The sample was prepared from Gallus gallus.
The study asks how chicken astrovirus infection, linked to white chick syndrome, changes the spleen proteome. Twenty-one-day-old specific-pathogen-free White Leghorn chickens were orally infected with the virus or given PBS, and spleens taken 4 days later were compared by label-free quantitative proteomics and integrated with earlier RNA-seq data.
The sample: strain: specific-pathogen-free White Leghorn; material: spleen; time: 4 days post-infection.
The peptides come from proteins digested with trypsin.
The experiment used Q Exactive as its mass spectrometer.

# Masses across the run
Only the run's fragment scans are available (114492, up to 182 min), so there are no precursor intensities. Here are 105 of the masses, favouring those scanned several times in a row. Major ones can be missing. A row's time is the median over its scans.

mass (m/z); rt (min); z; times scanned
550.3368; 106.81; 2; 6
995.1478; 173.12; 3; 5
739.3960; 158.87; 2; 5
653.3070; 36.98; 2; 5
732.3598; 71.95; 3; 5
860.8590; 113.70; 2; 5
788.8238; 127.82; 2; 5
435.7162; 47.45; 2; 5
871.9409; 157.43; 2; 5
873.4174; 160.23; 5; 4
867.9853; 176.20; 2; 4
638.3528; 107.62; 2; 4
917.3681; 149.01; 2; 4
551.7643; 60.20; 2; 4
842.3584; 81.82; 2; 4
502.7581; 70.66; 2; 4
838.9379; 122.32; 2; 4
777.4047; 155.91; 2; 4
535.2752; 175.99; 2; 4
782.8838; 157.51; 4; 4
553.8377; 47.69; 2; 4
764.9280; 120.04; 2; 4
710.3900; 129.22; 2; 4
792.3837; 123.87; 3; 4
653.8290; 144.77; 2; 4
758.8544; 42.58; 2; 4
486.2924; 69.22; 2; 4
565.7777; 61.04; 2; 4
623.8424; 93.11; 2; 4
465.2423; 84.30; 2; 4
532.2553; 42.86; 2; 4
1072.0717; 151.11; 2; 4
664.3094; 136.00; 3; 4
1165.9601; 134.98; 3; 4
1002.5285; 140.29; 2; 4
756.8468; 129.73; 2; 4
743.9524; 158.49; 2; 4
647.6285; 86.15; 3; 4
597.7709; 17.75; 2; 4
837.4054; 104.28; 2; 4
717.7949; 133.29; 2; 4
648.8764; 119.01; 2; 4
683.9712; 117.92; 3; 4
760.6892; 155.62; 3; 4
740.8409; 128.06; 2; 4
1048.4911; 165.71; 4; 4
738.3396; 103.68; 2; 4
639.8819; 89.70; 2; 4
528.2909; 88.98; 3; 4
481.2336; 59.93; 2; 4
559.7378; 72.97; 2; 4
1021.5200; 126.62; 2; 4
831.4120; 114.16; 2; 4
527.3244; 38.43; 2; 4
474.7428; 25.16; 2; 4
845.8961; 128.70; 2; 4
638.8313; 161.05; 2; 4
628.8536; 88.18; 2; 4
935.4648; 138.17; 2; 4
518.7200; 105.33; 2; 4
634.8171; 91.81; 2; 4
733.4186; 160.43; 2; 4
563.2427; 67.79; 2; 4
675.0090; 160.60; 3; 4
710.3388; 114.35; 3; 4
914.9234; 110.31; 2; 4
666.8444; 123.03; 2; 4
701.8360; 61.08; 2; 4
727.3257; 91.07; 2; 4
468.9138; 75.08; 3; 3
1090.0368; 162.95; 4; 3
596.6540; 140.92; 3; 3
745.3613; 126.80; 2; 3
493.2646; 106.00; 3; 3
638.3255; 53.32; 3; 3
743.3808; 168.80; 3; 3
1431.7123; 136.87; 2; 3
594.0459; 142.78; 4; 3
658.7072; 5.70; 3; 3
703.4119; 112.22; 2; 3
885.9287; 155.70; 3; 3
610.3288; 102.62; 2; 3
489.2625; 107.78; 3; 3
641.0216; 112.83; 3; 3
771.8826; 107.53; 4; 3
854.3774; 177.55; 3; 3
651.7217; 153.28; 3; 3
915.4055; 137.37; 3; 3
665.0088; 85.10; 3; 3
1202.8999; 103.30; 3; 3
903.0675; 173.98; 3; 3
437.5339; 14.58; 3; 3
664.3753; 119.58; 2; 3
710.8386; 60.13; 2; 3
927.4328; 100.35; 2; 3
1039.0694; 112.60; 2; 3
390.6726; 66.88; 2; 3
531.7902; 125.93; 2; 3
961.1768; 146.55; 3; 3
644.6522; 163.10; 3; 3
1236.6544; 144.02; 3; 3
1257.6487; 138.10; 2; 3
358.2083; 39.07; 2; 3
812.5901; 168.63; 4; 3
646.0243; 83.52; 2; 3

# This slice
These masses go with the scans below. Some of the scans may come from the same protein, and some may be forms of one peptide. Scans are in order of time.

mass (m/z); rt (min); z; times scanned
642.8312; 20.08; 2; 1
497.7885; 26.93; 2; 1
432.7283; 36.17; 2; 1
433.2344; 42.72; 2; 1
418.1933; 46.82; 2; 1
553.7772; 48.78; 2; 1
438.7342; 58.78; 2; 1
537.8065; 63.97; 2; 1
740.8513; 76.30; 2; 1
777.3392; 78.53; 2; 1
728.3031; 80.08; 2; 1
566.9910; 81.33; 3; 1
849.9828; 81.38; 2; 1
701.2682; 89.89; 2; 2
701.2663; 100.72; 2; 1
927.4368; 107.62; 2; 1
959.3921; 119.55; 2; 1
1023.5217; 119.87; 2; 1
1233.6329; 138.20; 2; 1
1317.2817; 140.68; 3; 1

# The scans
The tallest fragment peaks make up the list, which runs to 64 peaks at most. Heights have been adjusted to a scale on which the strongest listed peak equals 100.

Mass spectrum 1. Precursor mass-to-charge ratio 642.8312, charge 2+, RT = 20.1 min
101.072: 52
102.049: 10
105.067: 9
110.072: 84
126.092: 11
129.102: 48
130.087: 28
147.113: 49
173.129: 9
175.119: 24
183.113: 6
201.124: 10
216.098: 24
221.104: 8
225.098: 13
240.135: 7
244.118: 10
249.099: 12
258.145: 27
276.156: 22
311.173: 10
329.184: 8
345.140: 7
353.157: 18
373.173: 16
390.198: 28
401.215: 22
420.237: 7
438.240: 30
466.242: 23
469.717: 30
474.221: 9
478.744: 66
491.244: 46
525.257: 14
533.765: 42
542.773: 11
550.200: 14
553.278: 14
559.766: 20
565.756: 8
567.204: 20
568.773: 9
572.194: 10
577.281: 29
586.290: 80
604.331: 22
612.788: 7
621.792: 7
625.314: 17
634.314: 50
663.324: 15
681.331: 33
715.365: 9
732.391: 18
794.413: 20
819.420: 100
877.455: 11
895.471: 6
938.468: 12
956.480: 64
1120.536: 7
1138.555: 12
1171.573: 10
Leading candidate: ISQHSQITNEK
Assignment confidence: confident
Protein: Rho-associated protein kinase (ROCK1, A0A8V0XRE1)
Fragment matches: 101.072 immonium Q | 110.072 immonium H | 129.102 y1-H2O | 130.087 y1-NH3 | 147.113 y1 | 173.129 a2 | 183.113 b2-H2O | 201.124 b2 | 216.098 internal SQ | 225.098 internal HS | 258.145 y2-H2O | 276.156 y2 | 311.173 b3-H2O | 329.184 b3 | 345.140 internal TNE | 353.157 internal SQH | 373.173 y3-NH3 | 390.198 y3 | 401.215 y7-H2O++ | 466.242 b4 | 474.221 y4-NH3 | 478.744 y8++ | 491.244 y4 | 533.765 y9-H2O++ | 542.773 y9++ | 553.278 b5 | 577.281 y10-H2O++ | 586.290 y10++ | 604.331 y5 | 634.314 precursor-NH3++ | 663.324 b6-H2O | 681.331 b6 | 715.365 y6-NH3 | 732.391 y6 | 794.413 b7 | 819.420 y7 | 877.455 b8-H2O | 895.471 b8 | 938.468 y8-H2O | 956.480 y8 | 1120.536 b10-H2O | 1138.555 b10 | 1171.573 y10

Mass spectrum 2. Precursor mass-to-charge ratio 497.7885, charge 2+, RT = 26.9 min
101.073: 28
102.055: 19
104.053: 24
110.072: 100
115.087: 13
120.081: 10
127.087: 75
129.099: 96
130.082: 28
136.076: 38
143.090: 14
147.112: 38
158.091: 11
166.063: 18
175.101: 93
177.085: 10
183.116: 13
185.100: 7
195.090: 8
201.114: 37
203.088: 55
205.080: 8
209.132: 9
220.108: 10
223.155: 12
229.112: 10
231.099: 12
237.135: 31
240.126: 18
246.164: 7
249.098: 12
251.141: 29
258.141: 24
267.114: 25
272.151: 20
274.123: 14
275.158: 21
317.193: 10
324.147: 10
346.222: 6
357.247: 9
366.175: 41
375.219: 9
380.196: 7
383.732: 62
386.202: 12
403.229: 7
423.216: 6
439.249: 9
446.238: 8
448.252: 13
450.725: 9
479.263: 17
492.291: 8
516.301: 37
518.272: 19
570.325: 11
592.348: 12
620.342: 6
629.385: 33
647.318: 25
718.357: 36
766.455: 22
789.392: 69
Leading candidate: VEHLLQQK
Assignment confidence: confident
Protein: Rho-associated protein kinase (ROCK1, A0A8V0XRE1)
Fragment matches: 102.055 immonium E | 110.072 immonium H | 147.112 y1 | 258.141 y2-NH3 | 366.175 b3 | 375.219 y6-NH3++ | 383.732 y6++ | 386.202 y3-NH3 | 403.229 y3 | 439.249 y7-H2O++ | 448.252 y7++ | 479.263 b4 | 492.291 internal HLLQ | 592.348 b5 | 766.455 y6

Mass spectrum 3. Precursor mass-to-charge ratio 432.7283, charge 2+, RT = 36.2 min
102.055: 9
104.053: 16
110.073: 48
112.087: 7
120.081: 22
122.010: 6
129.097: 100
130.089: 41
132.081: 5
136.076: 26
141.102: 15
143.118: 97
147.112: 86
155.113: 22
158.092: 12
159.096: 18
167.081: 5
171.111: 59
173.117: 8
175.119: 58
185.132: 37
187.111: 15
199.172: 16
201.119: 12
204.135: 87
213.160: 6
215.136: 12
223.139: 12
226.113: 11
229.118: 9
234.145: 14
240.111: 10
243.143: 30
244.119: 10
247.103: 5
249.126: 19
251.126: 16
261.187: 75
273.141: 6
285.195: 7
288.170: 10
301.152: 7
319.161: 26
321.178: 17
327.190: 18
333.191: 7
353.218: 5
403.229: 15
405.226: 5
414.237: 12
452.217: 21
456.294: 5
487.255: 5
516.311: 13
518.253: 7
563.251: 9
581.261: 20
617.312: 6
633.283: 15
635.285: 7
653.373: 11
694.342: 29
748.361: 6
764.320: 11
Leading candidate: AVIEMSSK
Assignment confidence: confident
Protein: Focal adhesion kinase 1 (PTK2, Q00944)
Fragment matches: 102.055 immonium E | 104.053 immonium M | 143.118 a2 | 147.112 y1 | 171.111 b2 | 234.145 y2 | 321.178 y3 | 452.217 y4 | 563.251 y5-H2O | 581.261 y5 | 694.342 y6

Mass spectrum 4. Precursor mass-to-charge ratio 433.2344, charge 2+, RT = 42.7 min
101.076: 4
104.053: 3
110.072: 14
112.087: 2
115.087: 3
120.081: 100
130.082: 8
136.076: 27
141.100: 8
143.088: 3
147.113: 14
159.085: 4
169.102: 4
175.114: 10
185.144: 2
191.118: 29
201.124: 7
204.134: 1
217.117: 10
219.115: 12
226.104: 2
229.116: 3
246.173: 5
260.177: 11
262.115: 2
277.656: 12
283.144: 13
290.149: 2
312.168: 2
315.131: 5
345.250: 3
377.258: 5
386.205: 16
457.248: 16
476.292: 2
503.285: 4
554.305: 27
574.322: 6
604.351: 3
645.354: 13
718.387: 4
Leading candidate: FNQMVVK
Assignment confidence: confident
Protein: Rho-associated protein kinase (ROCK1, A0A8V0XRE1)
Fragment matches: 104.053 immonium M | 120.081 immonium F | 147.113 y1 | 262.115 b2 | 345.250 y3 | 476.292 y4 | 604.351 y5 | 718.387 y6

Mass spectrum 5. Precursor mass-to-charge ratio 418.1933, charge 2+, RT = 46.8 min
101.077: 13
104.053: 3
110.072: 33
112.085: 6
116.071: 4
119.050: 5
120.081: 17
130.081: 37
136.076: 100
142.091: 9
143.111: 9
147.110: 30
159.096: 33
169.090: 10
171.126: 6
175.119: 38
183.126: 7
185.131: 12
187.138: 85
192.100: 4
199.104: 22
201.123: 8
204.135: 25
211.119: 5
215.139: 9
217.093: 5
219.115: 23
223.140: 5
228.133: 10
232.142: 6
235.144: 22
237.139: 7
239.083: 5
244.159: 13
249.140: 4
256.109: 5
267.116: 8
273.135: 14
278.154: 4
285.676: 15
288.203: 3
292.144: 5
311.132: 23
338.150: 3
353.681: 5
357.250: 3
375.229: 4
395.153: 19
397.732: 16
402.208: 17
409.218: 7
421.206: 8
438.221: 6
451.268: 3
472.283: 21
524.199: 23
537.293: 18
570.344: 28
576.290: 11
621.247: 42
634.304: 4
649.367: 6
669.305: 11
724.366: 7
Leading candidate: TIPEAC(mmts)R
Assignment confidence: fairly confident
Protein: Fibulin 5 (FBLN5, A0A8V0YRM0)
Fragment matches: 175.119 y1 | 215.139 b2 | 311.132 y5++ | 395.153 y3 | 524.199 y4 | 621.247 y5

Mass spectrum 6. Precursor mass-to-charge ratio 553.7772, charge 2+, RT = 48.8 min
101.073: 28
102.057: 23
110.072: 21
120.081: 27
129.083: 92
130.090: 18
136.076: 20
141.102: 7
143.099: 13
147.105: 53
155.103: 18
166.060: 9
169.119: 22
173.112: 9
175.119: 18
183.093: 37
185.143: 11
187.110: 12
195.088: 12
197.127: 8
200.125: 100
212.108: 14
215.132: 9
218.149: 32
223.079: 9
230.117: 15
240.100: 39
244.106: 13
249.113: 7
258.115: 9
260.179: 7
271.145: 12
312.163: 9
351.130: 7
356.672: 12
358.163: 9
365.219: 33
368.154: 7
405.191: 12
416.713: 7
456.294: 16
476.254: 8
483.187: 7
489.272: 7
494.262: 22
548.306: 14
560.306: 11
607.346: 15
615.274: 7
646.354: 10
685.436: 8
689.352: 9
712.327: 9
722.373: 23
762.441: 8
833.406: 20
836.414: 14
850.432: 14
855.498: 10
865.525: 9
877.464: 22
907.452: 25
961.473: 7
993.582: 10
Leading candidate: AQAFEADNLK
Assignment confidence: fairly confident
Protein: Rho-associated protein kinase (ROCK1, A0A8V0XRE1)
Fragment matches: 120.081 immonium F | 271.145 b3 | 489.272 y4 | 560.306 y5 | 689.352 y6 | 836.414 y7 | 907.452 y8

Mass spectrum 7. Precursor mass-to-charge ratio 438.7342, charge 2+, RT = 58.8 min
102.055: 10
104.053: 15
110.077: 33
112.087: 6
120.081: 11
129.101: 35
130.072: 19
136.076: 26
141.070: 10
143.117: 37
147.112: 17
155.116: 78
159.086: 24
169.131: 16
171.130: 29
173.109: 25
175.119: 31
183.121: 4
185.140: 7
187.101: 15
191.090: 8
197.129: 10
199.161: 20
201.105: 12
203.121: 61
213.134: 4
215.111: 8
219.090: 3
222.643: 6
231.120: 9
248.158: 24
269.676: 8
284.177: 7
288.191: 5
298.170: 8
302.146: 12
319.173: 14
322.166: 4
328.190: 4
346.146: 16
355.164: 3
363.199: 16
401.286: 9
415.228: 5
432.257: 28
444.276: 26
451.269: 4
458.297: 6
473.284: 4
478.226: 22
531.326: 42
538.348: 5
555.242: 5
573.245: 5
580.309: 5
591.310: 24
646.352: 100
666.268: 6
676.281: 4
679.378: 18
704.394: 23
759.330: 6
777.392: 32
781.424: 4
Leading candidate: VMDVLSGR
Assignment confidence: confident
Protein: Fibulin 5 (FBLN5, A0A8V0YRM0)
Fragment matches: 104.053 immonium M | 112.087 immonium R-NH3 | 175.119 y1 | 203.121 a2 | 302.146 y3-NH3 | 319.173 y3 | 328.190 internal DVL | 346.146 b3 | 415.228 y4-NH3 | 432.257 y4 | 531.326 y5 | 646.352 y6 | 777.392 y7

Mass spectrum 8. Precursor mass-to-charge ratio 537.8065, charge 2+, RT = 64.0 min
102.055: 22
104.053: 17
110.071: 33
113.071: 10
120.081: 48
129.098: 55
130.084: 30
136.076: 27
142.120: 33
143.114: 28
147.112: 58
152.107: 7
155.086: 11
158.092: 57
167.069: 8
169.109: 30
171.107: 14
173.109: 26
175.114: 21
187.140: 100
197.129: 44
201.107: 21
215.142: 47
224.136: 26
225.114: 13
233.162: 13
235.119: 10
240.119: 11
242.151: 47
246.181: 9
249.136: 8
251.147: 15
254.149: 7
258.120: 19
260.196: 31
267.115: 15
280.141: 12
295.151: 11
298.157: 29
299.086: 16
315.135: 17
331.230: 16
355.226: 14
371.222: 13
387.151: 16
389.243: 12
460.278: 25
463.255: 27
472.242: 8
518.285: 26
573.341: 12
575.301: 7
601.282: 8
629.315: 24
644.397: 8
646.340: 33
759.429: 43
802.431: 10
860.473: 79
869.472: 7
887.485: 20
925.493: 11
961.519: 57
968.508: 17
Leading candidate: ITTLQEELK
Assignment confidence: confident
Protein: Rho-associated protein kinase (ROCK1, A0A8V0XRE1)
Fragment matches: 102.055 immonium E | 147.112 y1 | 197.129 b2-H2O | 215.142 b2 | 260.196 y2 | 371.222 y3-H2O | 387.151 internal QEE | 389.243 y3 | 472.242 internal TLQE | 518.285 y4 | 629.315 y5-NH3 | 646.340 y5 | 759.429 y6 | 860.473 y7 | 961.519 y8

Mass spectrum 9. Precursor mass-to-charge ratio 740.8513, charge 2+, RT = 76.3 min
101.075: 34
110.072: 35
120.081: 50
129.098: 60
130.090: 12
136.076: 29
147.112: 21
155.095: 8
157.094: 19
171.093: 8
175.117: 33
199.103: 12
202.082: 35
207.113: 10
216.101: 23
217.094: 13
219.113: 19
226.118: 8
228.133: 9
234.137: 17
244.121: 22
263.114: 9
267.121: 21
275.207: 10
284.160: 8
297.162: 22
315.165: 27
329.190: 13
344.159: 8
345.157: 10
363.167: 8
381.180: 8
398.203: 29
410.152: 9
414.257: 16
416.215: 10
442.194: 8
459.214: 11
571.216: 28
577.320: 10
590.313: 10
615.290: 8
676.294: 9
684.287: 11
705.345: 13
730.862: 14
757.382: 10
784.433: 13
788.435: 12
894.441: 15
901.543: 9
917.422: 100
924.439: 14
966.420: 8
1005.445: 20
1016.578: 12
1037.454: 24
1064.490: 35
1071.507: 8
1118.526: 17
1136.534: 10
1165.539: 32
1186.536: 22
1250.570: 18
Leading candidate: NSLTFPDDNEISK at M+1
Assignment confidence: confident
Protein: Rho-associated protein kinase (ROCK1, A0A8V0XRE1)
Fragment matches: 120.081 immonium F | 147.112 y1 | 202.082 b2 | 315.165 b3 | 398.203 b4-H2O | 416.215 b4 | 459.214 y8++ | 590.313 y5 | 684.287 internal PDDNEI | 705.345 y6 | 917.422 y8 | 1064.490 y9 | 1165.539 y10

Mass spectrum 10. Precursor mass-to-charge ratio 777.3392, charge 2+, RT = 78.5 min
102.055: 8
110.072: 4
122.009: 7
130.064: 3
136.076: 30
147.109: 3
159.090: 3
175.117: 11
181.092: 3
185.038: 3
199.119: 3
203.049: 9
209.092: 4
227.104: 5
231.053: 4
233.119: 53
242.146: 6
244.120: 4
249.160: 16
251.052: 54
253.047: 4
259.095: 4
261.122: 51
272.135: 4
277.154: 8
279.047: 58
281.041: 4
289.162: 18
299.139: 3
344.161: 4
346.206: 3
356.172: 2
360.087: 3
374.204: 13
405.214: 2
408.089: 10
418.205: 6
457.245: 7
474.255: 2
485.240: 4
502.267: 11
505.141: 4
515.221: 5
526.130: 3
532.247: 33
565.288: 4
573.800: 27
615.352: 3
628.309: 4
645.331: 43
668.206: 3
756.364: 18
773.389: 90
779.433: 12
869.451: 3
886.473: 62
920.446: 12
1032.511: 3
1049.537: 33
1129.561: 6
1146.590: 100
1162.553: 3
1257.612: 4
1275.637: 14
Leading candidate: C(mmts)EEPYIQINENR
Assignment confidence: confident
Protein: Fibulin 5 (FBLN5, A0A8V0YRM0)
Fragment matches: 102.055 immonium E | 122.009 a1 | 136.076 immonium Y | 175.117 y1 | 209.092 internal EP-H2O | 227.104 internal EP | 249.160 internal YI-CO | 251.052 a2 | 261.122 internal PY | 272.135 y2-NH3 | 277.154 internal YI | 279.047 b2 | 289.162 y2 | 374.204 internal PYI | 405.214 internal YIQ | 408.089 b3 | 418.205 y3 | 502.267 internal PYIQ | 505.141 b4 | 515.221 y4-NH3 | 532.247 y4 | 565.288 y9-NH3++ | 573.800 y9++ | 615.352 internal PYIQI | 628.309 y5-NH3 | 645.331 y5 | 668.206 b5 | 756.364 y6-NH3 | 773.389 y6 | 869.451 y7-NH3 | 886.473 y7 | 1032.511 y8-NH3 | 1049.537 y8 | 1129.561 y9-NH3 | 1146.590 y9 | 1257.612 y10-H2O | 1275.637 y10

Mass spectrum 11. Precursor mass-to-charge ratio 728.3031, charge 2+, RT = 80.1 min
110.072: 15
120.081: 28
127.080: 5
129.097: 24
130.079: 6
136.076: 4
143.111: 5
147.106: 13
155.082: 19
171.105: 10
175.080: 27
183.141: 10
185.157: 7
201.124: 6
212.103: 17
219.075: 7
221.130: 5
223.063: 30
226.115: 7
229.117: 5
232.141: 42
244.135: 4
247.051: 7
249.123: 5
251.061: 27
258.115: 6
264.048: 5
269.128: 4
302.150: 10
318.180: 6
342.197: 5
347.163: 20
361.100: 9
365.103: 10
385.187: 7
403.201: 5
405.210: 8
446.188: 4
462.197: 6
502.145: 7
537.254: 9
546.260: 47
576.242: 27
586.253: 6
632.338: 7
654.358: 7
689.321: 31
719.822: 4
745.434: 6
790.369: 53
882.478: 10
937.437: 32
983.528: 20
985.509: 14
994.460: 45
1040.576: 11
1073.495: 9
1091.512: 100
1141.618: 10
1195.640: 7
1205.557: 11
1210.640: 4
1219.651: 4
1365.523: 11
Leading candidate: TC(mmts)NPGFTLNDDGR
Assignment confidence: confident
Protein: Fibulin 5 (FBLN5, A0A8V0YRM0)
Fragment matches: 120.081 immonium F | 155.082 internal PG | 212.103 internal NP | 221.130 internal FT-CO | 232.141 y2 | 249.123 internal FT | 264.048 internal C(mmts)N | 302.150 internal PGF | 347.163 y3 | 361.100 internal C(mmts)NP | 403.201 internal PGFT | 462.197 y4 | 502.145 b5-NH3 | 537.254 y10-H2O++ | 546.260 y10++ | 576.242 y5 | 689.321 y6 | 790.369 y7 | 937.437 y8 | 994.460 y9 | 1073.495 y10-H2O | 1091.512 y10 | 1205.557 y11

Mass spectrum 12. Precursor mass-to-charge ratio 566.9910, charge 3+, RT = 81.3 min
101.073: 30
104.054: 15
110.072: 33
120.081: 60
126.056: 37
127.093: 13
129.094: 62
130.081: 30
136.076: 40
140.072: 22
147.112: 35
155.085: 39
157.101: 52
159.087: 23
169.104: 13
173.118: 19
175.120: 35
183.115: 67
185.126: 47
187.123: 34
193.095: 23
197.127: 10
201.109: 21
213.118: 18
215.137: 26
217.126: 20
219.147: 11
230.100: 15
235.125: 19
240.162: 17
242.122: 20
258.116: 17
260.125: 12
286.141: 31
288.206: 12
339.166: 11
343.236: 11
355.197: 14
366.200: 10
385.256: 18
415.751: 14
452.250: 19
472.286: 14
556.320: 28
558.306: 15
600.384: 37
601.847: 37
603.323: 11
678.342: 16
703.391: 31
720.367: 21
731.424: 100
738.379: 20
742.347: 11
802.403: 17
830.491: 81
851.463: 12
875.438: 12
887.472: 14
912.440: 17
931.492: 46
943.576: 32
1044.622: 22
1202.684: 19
Leading candidate: QTGPISATLVMTRPVK
Assignment confidence: confident
Protein: Fibulin 5 (FBLN5, A0A8V0YRM0)
Fragment matches: 101.073 a1 | 104.054 immonium M | 147.112 y1 | 260.125 internal SAT | 343.236 y3 | 355.197 internal GPIS | 415.751 y7++ | 472.286 y8++ | 600.384 y5 | 601.847 y11++ | 731.424 y6 | 738.379 b8-H2O | 830.491 y7 | 851.463 b9-H2O | 943.576 y8 | 1044.622 y9 | 1202.684 y11

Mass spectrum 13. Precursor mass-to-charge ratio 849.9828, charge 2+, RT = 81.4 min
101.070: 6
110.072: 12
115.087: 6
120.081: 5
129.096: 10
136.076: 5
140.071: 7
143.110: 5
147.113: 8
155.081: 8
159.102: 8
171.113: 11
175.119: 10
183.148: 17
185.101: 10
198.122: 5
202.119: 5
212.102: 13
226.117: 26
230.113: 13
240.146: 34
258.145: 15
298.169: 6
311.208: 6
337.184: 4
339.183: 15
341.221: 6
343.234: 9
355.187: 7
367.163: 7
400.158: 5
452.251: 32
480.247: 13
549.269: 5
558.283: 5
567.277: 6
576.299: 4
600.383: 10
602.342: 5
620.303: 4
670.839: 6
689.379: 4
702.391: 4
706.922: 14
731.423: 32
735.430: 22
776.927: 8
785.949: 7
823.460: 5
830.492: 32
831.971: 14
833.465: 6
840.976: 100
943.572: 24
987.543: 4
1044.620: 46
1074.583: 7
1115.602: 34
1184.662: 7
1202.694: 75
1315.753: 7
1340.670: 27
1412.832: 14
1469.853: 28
Same neutral mass as scan 12, at another charge and at about the same time. Recurring here: scan 12's y1, y3, y5, y6, y7, y8, y9 and y11.
Leading candidate: QTGPISATLVMTRPVK
Assignment confidence: confident
Protein: Fibulin 5 (FBLN5, A0A8V0YRM0)
Fragment matches: 101.070 a1 | 147.113 y1 | 155.081 internal GP | 202.119 a2 | 212.102 b2-H2O | 230.113 b2 | 343.234 y3 | 367.163 b4-NH3 | 480.247 b5-NH3 | 567.277 b6-NH3 | 600.383 y5 | 706.922 y13++ | 731.423 y6 | 735.430 y14++ | 776.927 b15++ | 785.949 y15++ | 830.492 y7 | 840.976 precursor-H2O++ | 943.572 y8 | 1044.620 y9 | 1202.694 y11 | 1412.832 y13 | 1469.853 y14
Likely also present: VASVPQPEEALSDVQK, charge 2, m/z 848.94; its peaks: 171.113 b2 | 258.145 b3 | 576.299 y5 | 689.379 y6 | 1340.670 y12

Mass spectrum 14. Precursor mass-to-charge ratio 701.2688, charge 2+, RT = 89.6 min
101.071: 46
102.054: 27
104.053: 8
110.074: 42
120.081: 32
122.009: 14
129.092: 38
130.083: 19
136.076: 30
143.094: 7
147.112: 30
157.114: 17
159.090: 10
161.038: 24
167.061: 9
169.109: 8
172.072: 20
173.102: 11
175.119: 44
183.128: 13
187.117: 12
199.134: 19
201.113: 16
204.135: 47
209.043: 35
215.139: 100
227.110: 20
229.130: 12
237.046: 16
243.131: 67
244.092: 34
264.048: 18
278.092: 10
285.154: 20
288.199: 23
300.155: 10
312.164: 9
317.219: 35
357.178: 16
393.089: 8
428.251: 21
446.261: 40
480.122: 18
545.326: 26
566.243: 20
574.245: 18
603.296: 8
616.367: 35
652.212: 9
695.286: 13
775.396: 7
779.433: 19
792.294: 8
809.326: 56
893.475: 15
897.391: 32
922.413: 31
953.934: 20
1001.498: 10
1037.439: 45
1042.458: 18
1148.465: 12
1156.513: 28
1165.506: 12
Leading candidate: SC(mmts)QDINEC(mmts)EIR
Assignment confidence: confident
Protein: a variant or close relative of Fibulin 5 (FBLN5, A0A8V0YRM0)
Fragment matches: 101.071 immonium Q | 102.054 immonium E | 175.119 y1 | 209.043 a2 | 393.089 internal C(mmts)QD | 480.122 b4 | 566.243 y4 | 574.245 y9-H2O++ | 695.286 y5 | 809.326 y6 | 922.413 y7 | 1037.439 y8 | 1148.465 y9-NH3 | 1165.506 y9
Likely also present: IENC(mmts)NYAVELGK, charge 2, m/z 699.82; its peaks: 147.112 y1 | 204.135 y2 | 317.219 y3 | 357.178 b3 | 446.261 y4 | 545.326 y5 | 616.367 y6 | 779.433 y7 | 893.475 y8 | 1156.513 y10

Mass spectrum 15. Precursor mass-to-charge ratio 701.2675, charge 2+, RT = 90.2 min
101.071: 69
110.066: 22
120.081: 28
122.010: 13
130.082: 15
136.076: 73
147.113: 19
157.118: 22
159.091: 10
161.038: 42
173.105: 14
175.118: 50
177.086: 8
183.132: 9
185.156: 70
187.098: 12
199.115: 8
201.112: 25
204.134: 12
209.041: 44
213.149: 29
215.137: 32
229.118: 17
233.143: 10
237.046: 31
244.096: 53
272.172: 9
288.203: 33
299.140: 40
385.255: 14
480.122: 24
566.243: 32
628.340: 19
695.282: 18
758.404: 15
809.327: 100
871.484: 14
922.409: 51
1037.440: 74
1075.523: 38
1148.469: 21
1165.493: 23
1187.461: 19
Same precursor as scan 14. The peaks in common include scan 14's b4, y1, y4, y5, y6, y7, y8 and y9.
Leading candidate: SC(mmts)QDINEC(mmts)EIR
Assignment confidence: confident
Protein: a variant or close relative of Fibulin 5 (FBLN5, A0A8V0YRM0)
Fragment matches: 101.071 immonium Q | 175.118 y1 | 209.041 a2 | 288.203 y2 | 480.122 b4 | 566.243 y4 | 695.282 y5 | 809.327 y6 | 922.409 y7 | 1037.440 y8 | 1148.469 y9-NH3 | 1165.493 y9

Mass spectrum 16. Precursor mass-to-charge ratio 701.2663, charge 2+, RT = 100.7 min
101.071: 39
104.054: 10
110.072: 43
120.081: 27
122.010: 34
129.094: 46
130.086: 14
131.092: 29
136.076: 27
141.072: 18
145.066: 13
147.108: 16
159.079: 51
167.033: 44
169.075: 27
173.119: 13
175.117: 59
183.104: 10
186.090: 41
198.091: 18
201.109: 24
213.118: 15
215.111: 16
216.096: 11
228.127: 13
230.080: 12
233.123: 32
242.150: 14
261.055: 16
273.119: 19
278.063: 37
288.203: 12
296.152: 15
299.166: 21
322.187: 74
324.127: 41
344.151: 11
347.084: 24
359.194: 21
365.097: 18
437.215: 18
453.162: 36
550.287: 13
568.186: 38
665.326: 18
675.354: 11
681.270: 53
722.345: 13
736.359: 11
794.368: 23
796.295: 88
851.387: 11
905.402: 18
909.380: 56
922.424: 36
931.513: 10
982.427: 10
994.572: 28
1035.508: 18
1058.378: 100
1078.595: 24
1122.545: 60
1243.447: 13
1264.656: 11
Leading candidate: ASGQC(mmts)LDIDEC(mmts)R
Assignment confidence: confident
Protein: Fibulin 5 (FBLN5, A0A8V0YRM0)
Fragment matches: 101.071 immonium Q | 159.079 b2 | 175.117 y1 | 198.091 b3-H2O | 216.096 b3 | 273.119 internal SGQ | 344.151 b4 | 453.162 y3 | 568.186 y4 | 681.270 y5 | 796.295 y6 | 909.380 y7 | 1058.378 y8 | 1243.447 y10
Likely also present: MKPVSSSNDVAMDALDFDR, charge 3, m/z 699.99; its peaks: 437.215 y3 | 665.326 y5 | 736.359 y6 | 851.387 y7 | 982.427 y8

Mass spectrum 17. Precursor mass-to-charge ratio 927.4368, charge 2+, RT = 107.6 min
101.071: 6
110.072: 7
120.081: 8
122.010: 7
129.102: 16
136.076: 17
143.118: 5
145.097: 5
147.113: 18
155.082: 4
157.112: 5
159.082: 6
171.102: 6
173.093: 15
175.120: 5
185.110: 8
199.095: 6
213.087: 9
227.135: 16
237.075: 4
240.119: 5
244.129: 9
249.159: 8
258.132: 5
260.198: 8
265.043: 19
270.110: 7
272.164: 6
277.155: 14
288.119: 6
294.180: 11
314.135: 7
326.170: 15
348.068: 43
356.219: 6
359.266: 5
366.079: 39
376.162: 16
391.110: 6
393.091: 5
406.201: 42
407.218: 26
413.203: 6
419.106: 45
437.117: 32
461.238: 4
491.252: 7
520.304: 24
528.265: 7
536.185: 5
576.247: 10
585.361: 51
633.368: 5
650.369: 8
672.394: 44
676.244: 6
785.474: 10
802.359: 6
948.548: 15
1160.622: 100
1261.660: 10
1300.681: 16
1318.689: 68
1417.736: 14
Leading candidate: C(mmts)DTAVGTPDYISPEVLK
Assignment confidence: confident
Protein: Rho-associated protein kinase (ROCK1, A0A8V0XRE1)
Fragment matches: 122.010 a1 | 129.102 y1-H2O | 136.076 immonium Y | 145.097 internal TA-CO | 147.113 y1 | 155.082 internal TA-H2O | 173.093 internal TA | 213.087 internal PD | 249.159 internal YI-CO | 260.198 y2 | 270.110 internal DTA-H2O | 277.155 internal YI | 288.119 internal DTA | 314.135 internal TPD | 326.170 internal PEV | 348.068 b3-H2O | 359.266 y3 | 366.079 b3 | 413.203 internal SPEV | 419.106 b4-H2O | 437.117 b4 | 461.238 internal YISP | 536.185 b5 | 585.361 y5 | 672.394 y6 | 676.244 b7-H2O | 785.474 y7 | 948.548 y8 | 1160.622 y10 | 1261.660 y11 | 1300.681 y12-H2O | 1318.689 y12

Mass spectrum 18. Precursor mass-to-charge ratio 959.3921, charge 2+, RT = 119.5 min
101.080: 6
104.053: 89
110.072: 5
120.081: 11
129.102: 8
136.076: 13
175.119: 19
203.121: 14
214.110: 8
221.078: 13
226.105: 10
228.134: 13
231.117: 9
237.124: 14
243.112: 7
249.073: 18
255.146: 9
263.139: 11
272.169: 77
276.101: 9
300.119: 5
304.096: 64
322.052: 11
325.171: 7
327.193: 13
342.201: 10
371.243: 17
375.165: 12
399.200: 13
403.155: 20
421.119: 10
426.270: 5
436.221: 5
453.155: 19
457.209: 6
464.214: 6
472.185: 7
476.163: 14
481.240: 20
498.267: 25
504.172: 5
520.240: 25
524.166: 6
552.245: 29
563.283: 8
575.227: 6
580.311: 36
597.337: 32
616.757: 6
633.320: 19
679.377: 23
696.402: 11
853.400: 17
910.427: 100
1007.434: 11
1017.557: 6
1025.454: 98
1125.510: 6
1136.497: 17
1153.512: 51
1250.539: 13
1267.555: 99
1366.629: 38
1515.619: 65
Leading candidate: GDMVC(mmts)VNQN(deam)GGYLC(mmts)VPR
Assignment confidence: confident
Protein: Fibulin 5 (FBLN5, A0A8V0YRM0)
Fragment matches: 104.053 immonium M | 136.076 immonium Y | 175.119 y1 | 203.121 internal MV-CO | 221.078 internal VC(mmts)-CO | 231.117 internal MV | 249.073 internal VC(mmts) | 255.146 y2-NH3 | 272.169 y2 | 276.101 a3 | 304.096 b3 | 371.243 y3 | 520.240 y4 | 633.320 y5 | 853.400 y7 | 910.427 y8 | 1025.454 y9 | 1153.512 y10 | 1250.539 y11-NH3 | 1267.555 y11 | 1366.629 y12 | 1515.619 y13

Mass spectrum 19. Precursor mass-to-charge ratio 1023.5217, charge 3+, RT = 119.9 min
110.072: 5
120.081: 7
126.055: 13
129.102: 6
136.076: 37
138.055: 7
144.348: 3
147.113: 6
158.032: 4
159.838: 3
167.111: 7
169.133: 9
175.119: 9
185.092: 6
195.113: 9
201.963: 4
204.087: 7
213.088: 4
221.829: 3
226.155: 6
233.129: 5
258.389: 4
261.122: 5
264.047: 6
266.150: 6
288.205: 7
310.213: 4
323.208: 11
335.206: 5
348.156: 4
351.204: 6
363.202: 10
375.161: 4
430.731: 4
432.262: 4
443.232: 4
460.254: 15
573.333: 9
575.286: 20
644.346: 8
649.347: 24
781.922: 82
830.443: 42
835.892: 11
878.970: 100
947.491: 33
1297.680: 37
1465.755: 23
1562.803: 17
Leading candidate: SPYLNPYSNIYPPPPAPGPVPNYPTVTR
Assignment confidence: fairly confident
Protein: Fibulin 5 (FBLN5, A0A8V0YRM0)
Fragment matches: 136.076 immonium Y | 175.119 y1 | 185.092 b2 | 195.113 internal PP | 233.129 internal PY-CO | 261.122 internal PY | 266.150 internal PPA | 348.156 b3 | 351.204 internal PGPV | 363.202 internal PPPA | 443.232 b4-H2O | 460.254 internal PPPPA | 573.333 y5 | 575.286 b5 | 649.347 y12++ | 781.922 y15++ | 830.443 y16++ | 878.970 y17++ | 947.491 y8 | 1297.680 y12 | 1465.755 y14 | 1562.803 y15

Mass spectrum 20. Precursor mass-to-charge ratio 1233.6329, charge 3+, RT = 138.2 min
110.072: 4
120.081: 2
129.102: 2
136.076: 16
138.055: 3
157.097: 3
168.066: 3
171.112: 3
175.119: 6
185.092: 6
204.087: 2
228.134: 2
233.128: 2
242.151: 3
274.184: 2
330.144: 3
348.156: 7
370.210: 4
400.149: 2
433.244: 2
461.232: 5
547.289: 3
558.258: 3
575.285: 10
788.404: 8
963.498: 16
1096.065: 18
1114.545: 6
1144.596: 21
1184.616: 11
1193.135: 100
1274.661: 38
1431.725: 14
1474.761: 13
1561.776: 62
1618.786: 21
Leading candidate: SPYLNPYSNIYPPPPAPGPVPNYPTVTRPLIC(mmts)R at M+2
Assignment confidence: fairly confident
Protein: Fibulin 5 (FBLN5, A0A8V0YRM0)
Fragment matches: 136.076 immonium Y | 157.097 a2 | 175.119 y1 | 185.092 b2 | 228.134 internal LN | 330.144 b3-H2O | 348.156 b3 | 433.244 a4 | 461.232 b4 | 558.258 b5-NH3 | 575.285 b5 | 788.404 y13++ | 963.498 y17++ | 1096.065 y20++ | 1144.596 y21++ | 1184.616 y10-NH3 | 1193.135 y22++ | 1274.661 y23++ | 1431.725 y26++ | 1561.776 y28++ | 1618.786 y29++

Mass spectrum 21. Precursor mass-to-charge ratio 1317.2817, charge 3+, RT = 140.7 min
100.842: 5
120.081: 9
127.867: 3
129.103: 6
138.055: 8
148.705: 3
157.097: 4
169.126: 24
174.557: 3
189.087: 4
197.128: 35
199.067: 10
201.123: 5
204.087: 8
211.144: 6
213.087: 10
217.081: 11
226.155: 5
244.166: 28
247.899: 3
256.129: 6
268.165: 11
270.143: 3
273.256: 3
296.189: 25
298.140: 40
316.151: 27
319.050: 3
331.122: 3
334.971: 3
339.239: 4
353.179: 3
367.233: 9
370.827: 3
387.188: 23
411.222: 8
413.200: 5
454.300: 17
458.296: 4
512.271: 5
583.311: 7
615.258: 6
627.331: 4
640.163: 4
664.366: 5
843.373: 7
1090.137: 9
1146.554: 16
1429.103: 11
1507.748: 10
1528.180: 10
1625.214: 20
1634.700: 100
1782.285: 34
Leading candidate: DTVAPVVPDLSSDIDTSNFDDIDEDKGEEETFPIPK
Assignment confidence: tentative
Protein: Rho-associated protein kinase (ROCK1, A0A8V0XRE1), if the peptide is right
Fragment matches: 120.081 immonium F | 129.103 y1-H2O | 189.087 a2 | 197.128 internal PV | 201.123 internal TV | 211.144 internal PI | 213.087 internal PD | 217.081 b2 | 226.155 y2-H2O | 244.166 y2 | 268.165 internal VAP | 298.140 b3-H2O | 316.151 b3 | 339.239 y3-H2O | 367.233 internal VAPV | 387.188 b4 | 411.222 internal VVPD | 413.200 internal PDLS | 454.300 y4 | 583.311 b6 | 615.258 internal PDLSSD | 664.366 b7-H2O | 1146.554 y10 | 1634.700 y29++

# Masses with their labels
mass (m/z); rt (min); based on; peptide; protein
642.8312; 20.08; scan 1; ISQHSQITNEK; ROCK1
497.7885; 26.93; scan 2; VEHLLQQK; ROCK1
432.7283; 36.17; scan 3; AVIEMSSK; PTK2
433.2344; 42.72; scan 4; FNQMVVK; ROCK1
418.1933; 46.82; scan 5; TIPEAC(mmts)R; FBLN5
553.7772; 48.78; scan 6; AQAFEADNLK; ROCK1
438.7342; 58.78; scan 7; VMDVLSGR; FBLN5
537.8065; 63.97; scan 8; ITTLQEELK; ROCK1
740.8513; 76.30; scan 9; NSLTFPDDNEISK at M+1; ROCK1
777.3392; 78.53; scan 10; C(mmts)EEPYIQINENR; FBLN5
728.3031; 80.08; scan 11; TC(mmts)NPGFTLNDDGR; FBLN5
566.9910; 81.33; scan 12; QTGPISATLVMTRPVK; FBLN5
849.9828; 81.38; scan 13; QTGPISATLVMTRPVK; FBLN5
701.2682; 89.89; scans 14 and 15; SC(mmts)QDINEC(mmts)EIR; a variant or close relative of FBLN5
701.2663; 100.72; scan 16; ASGQC(mmts)LDIDEC(mmts)R; FBLN5
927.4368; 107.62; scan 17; C(mmts)DTAVGTPDYISPEVLK; ROCK1
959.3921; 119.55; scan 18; GDMVC(mmts)VNQN(deam)GGYLC(mmts)VPR; FBLN5
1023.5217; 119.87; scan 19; SPYLNPYSNIYPPPPAPGPVPNYPTVTR; FBLN5
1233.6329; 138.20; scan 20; SPYLNPYSNIYPPPPAPGPVPNYPTVTRPLIC(mmts)R at M+2; FBLN5
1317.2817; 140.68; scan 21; DTVAPVVPDLSSDIDTSNFDDIDEDKGEEETFPIPK (uncertain); ROCK1, if the peptide is right

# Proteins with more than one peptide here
- Scans 1, 2, 4, 6, 8, 9 and 17: 7 peptides of Rho-associated protein kinase (ROCK1, A0A8V0XRE1). These scans cover residues 231-247, 295-307, 531-541, 633-641, 757-764, 794-803 and 1050-1056 of its 1395 residues. Scan 21 may belong here too.
- Scans 5, 7, 10, 11, 12, 13, 14, 15, 16, 18, 19 and 20: 10 peptides of Fibulin 5 (FBLN5, A0A8V0YRM0) or of its close relatives.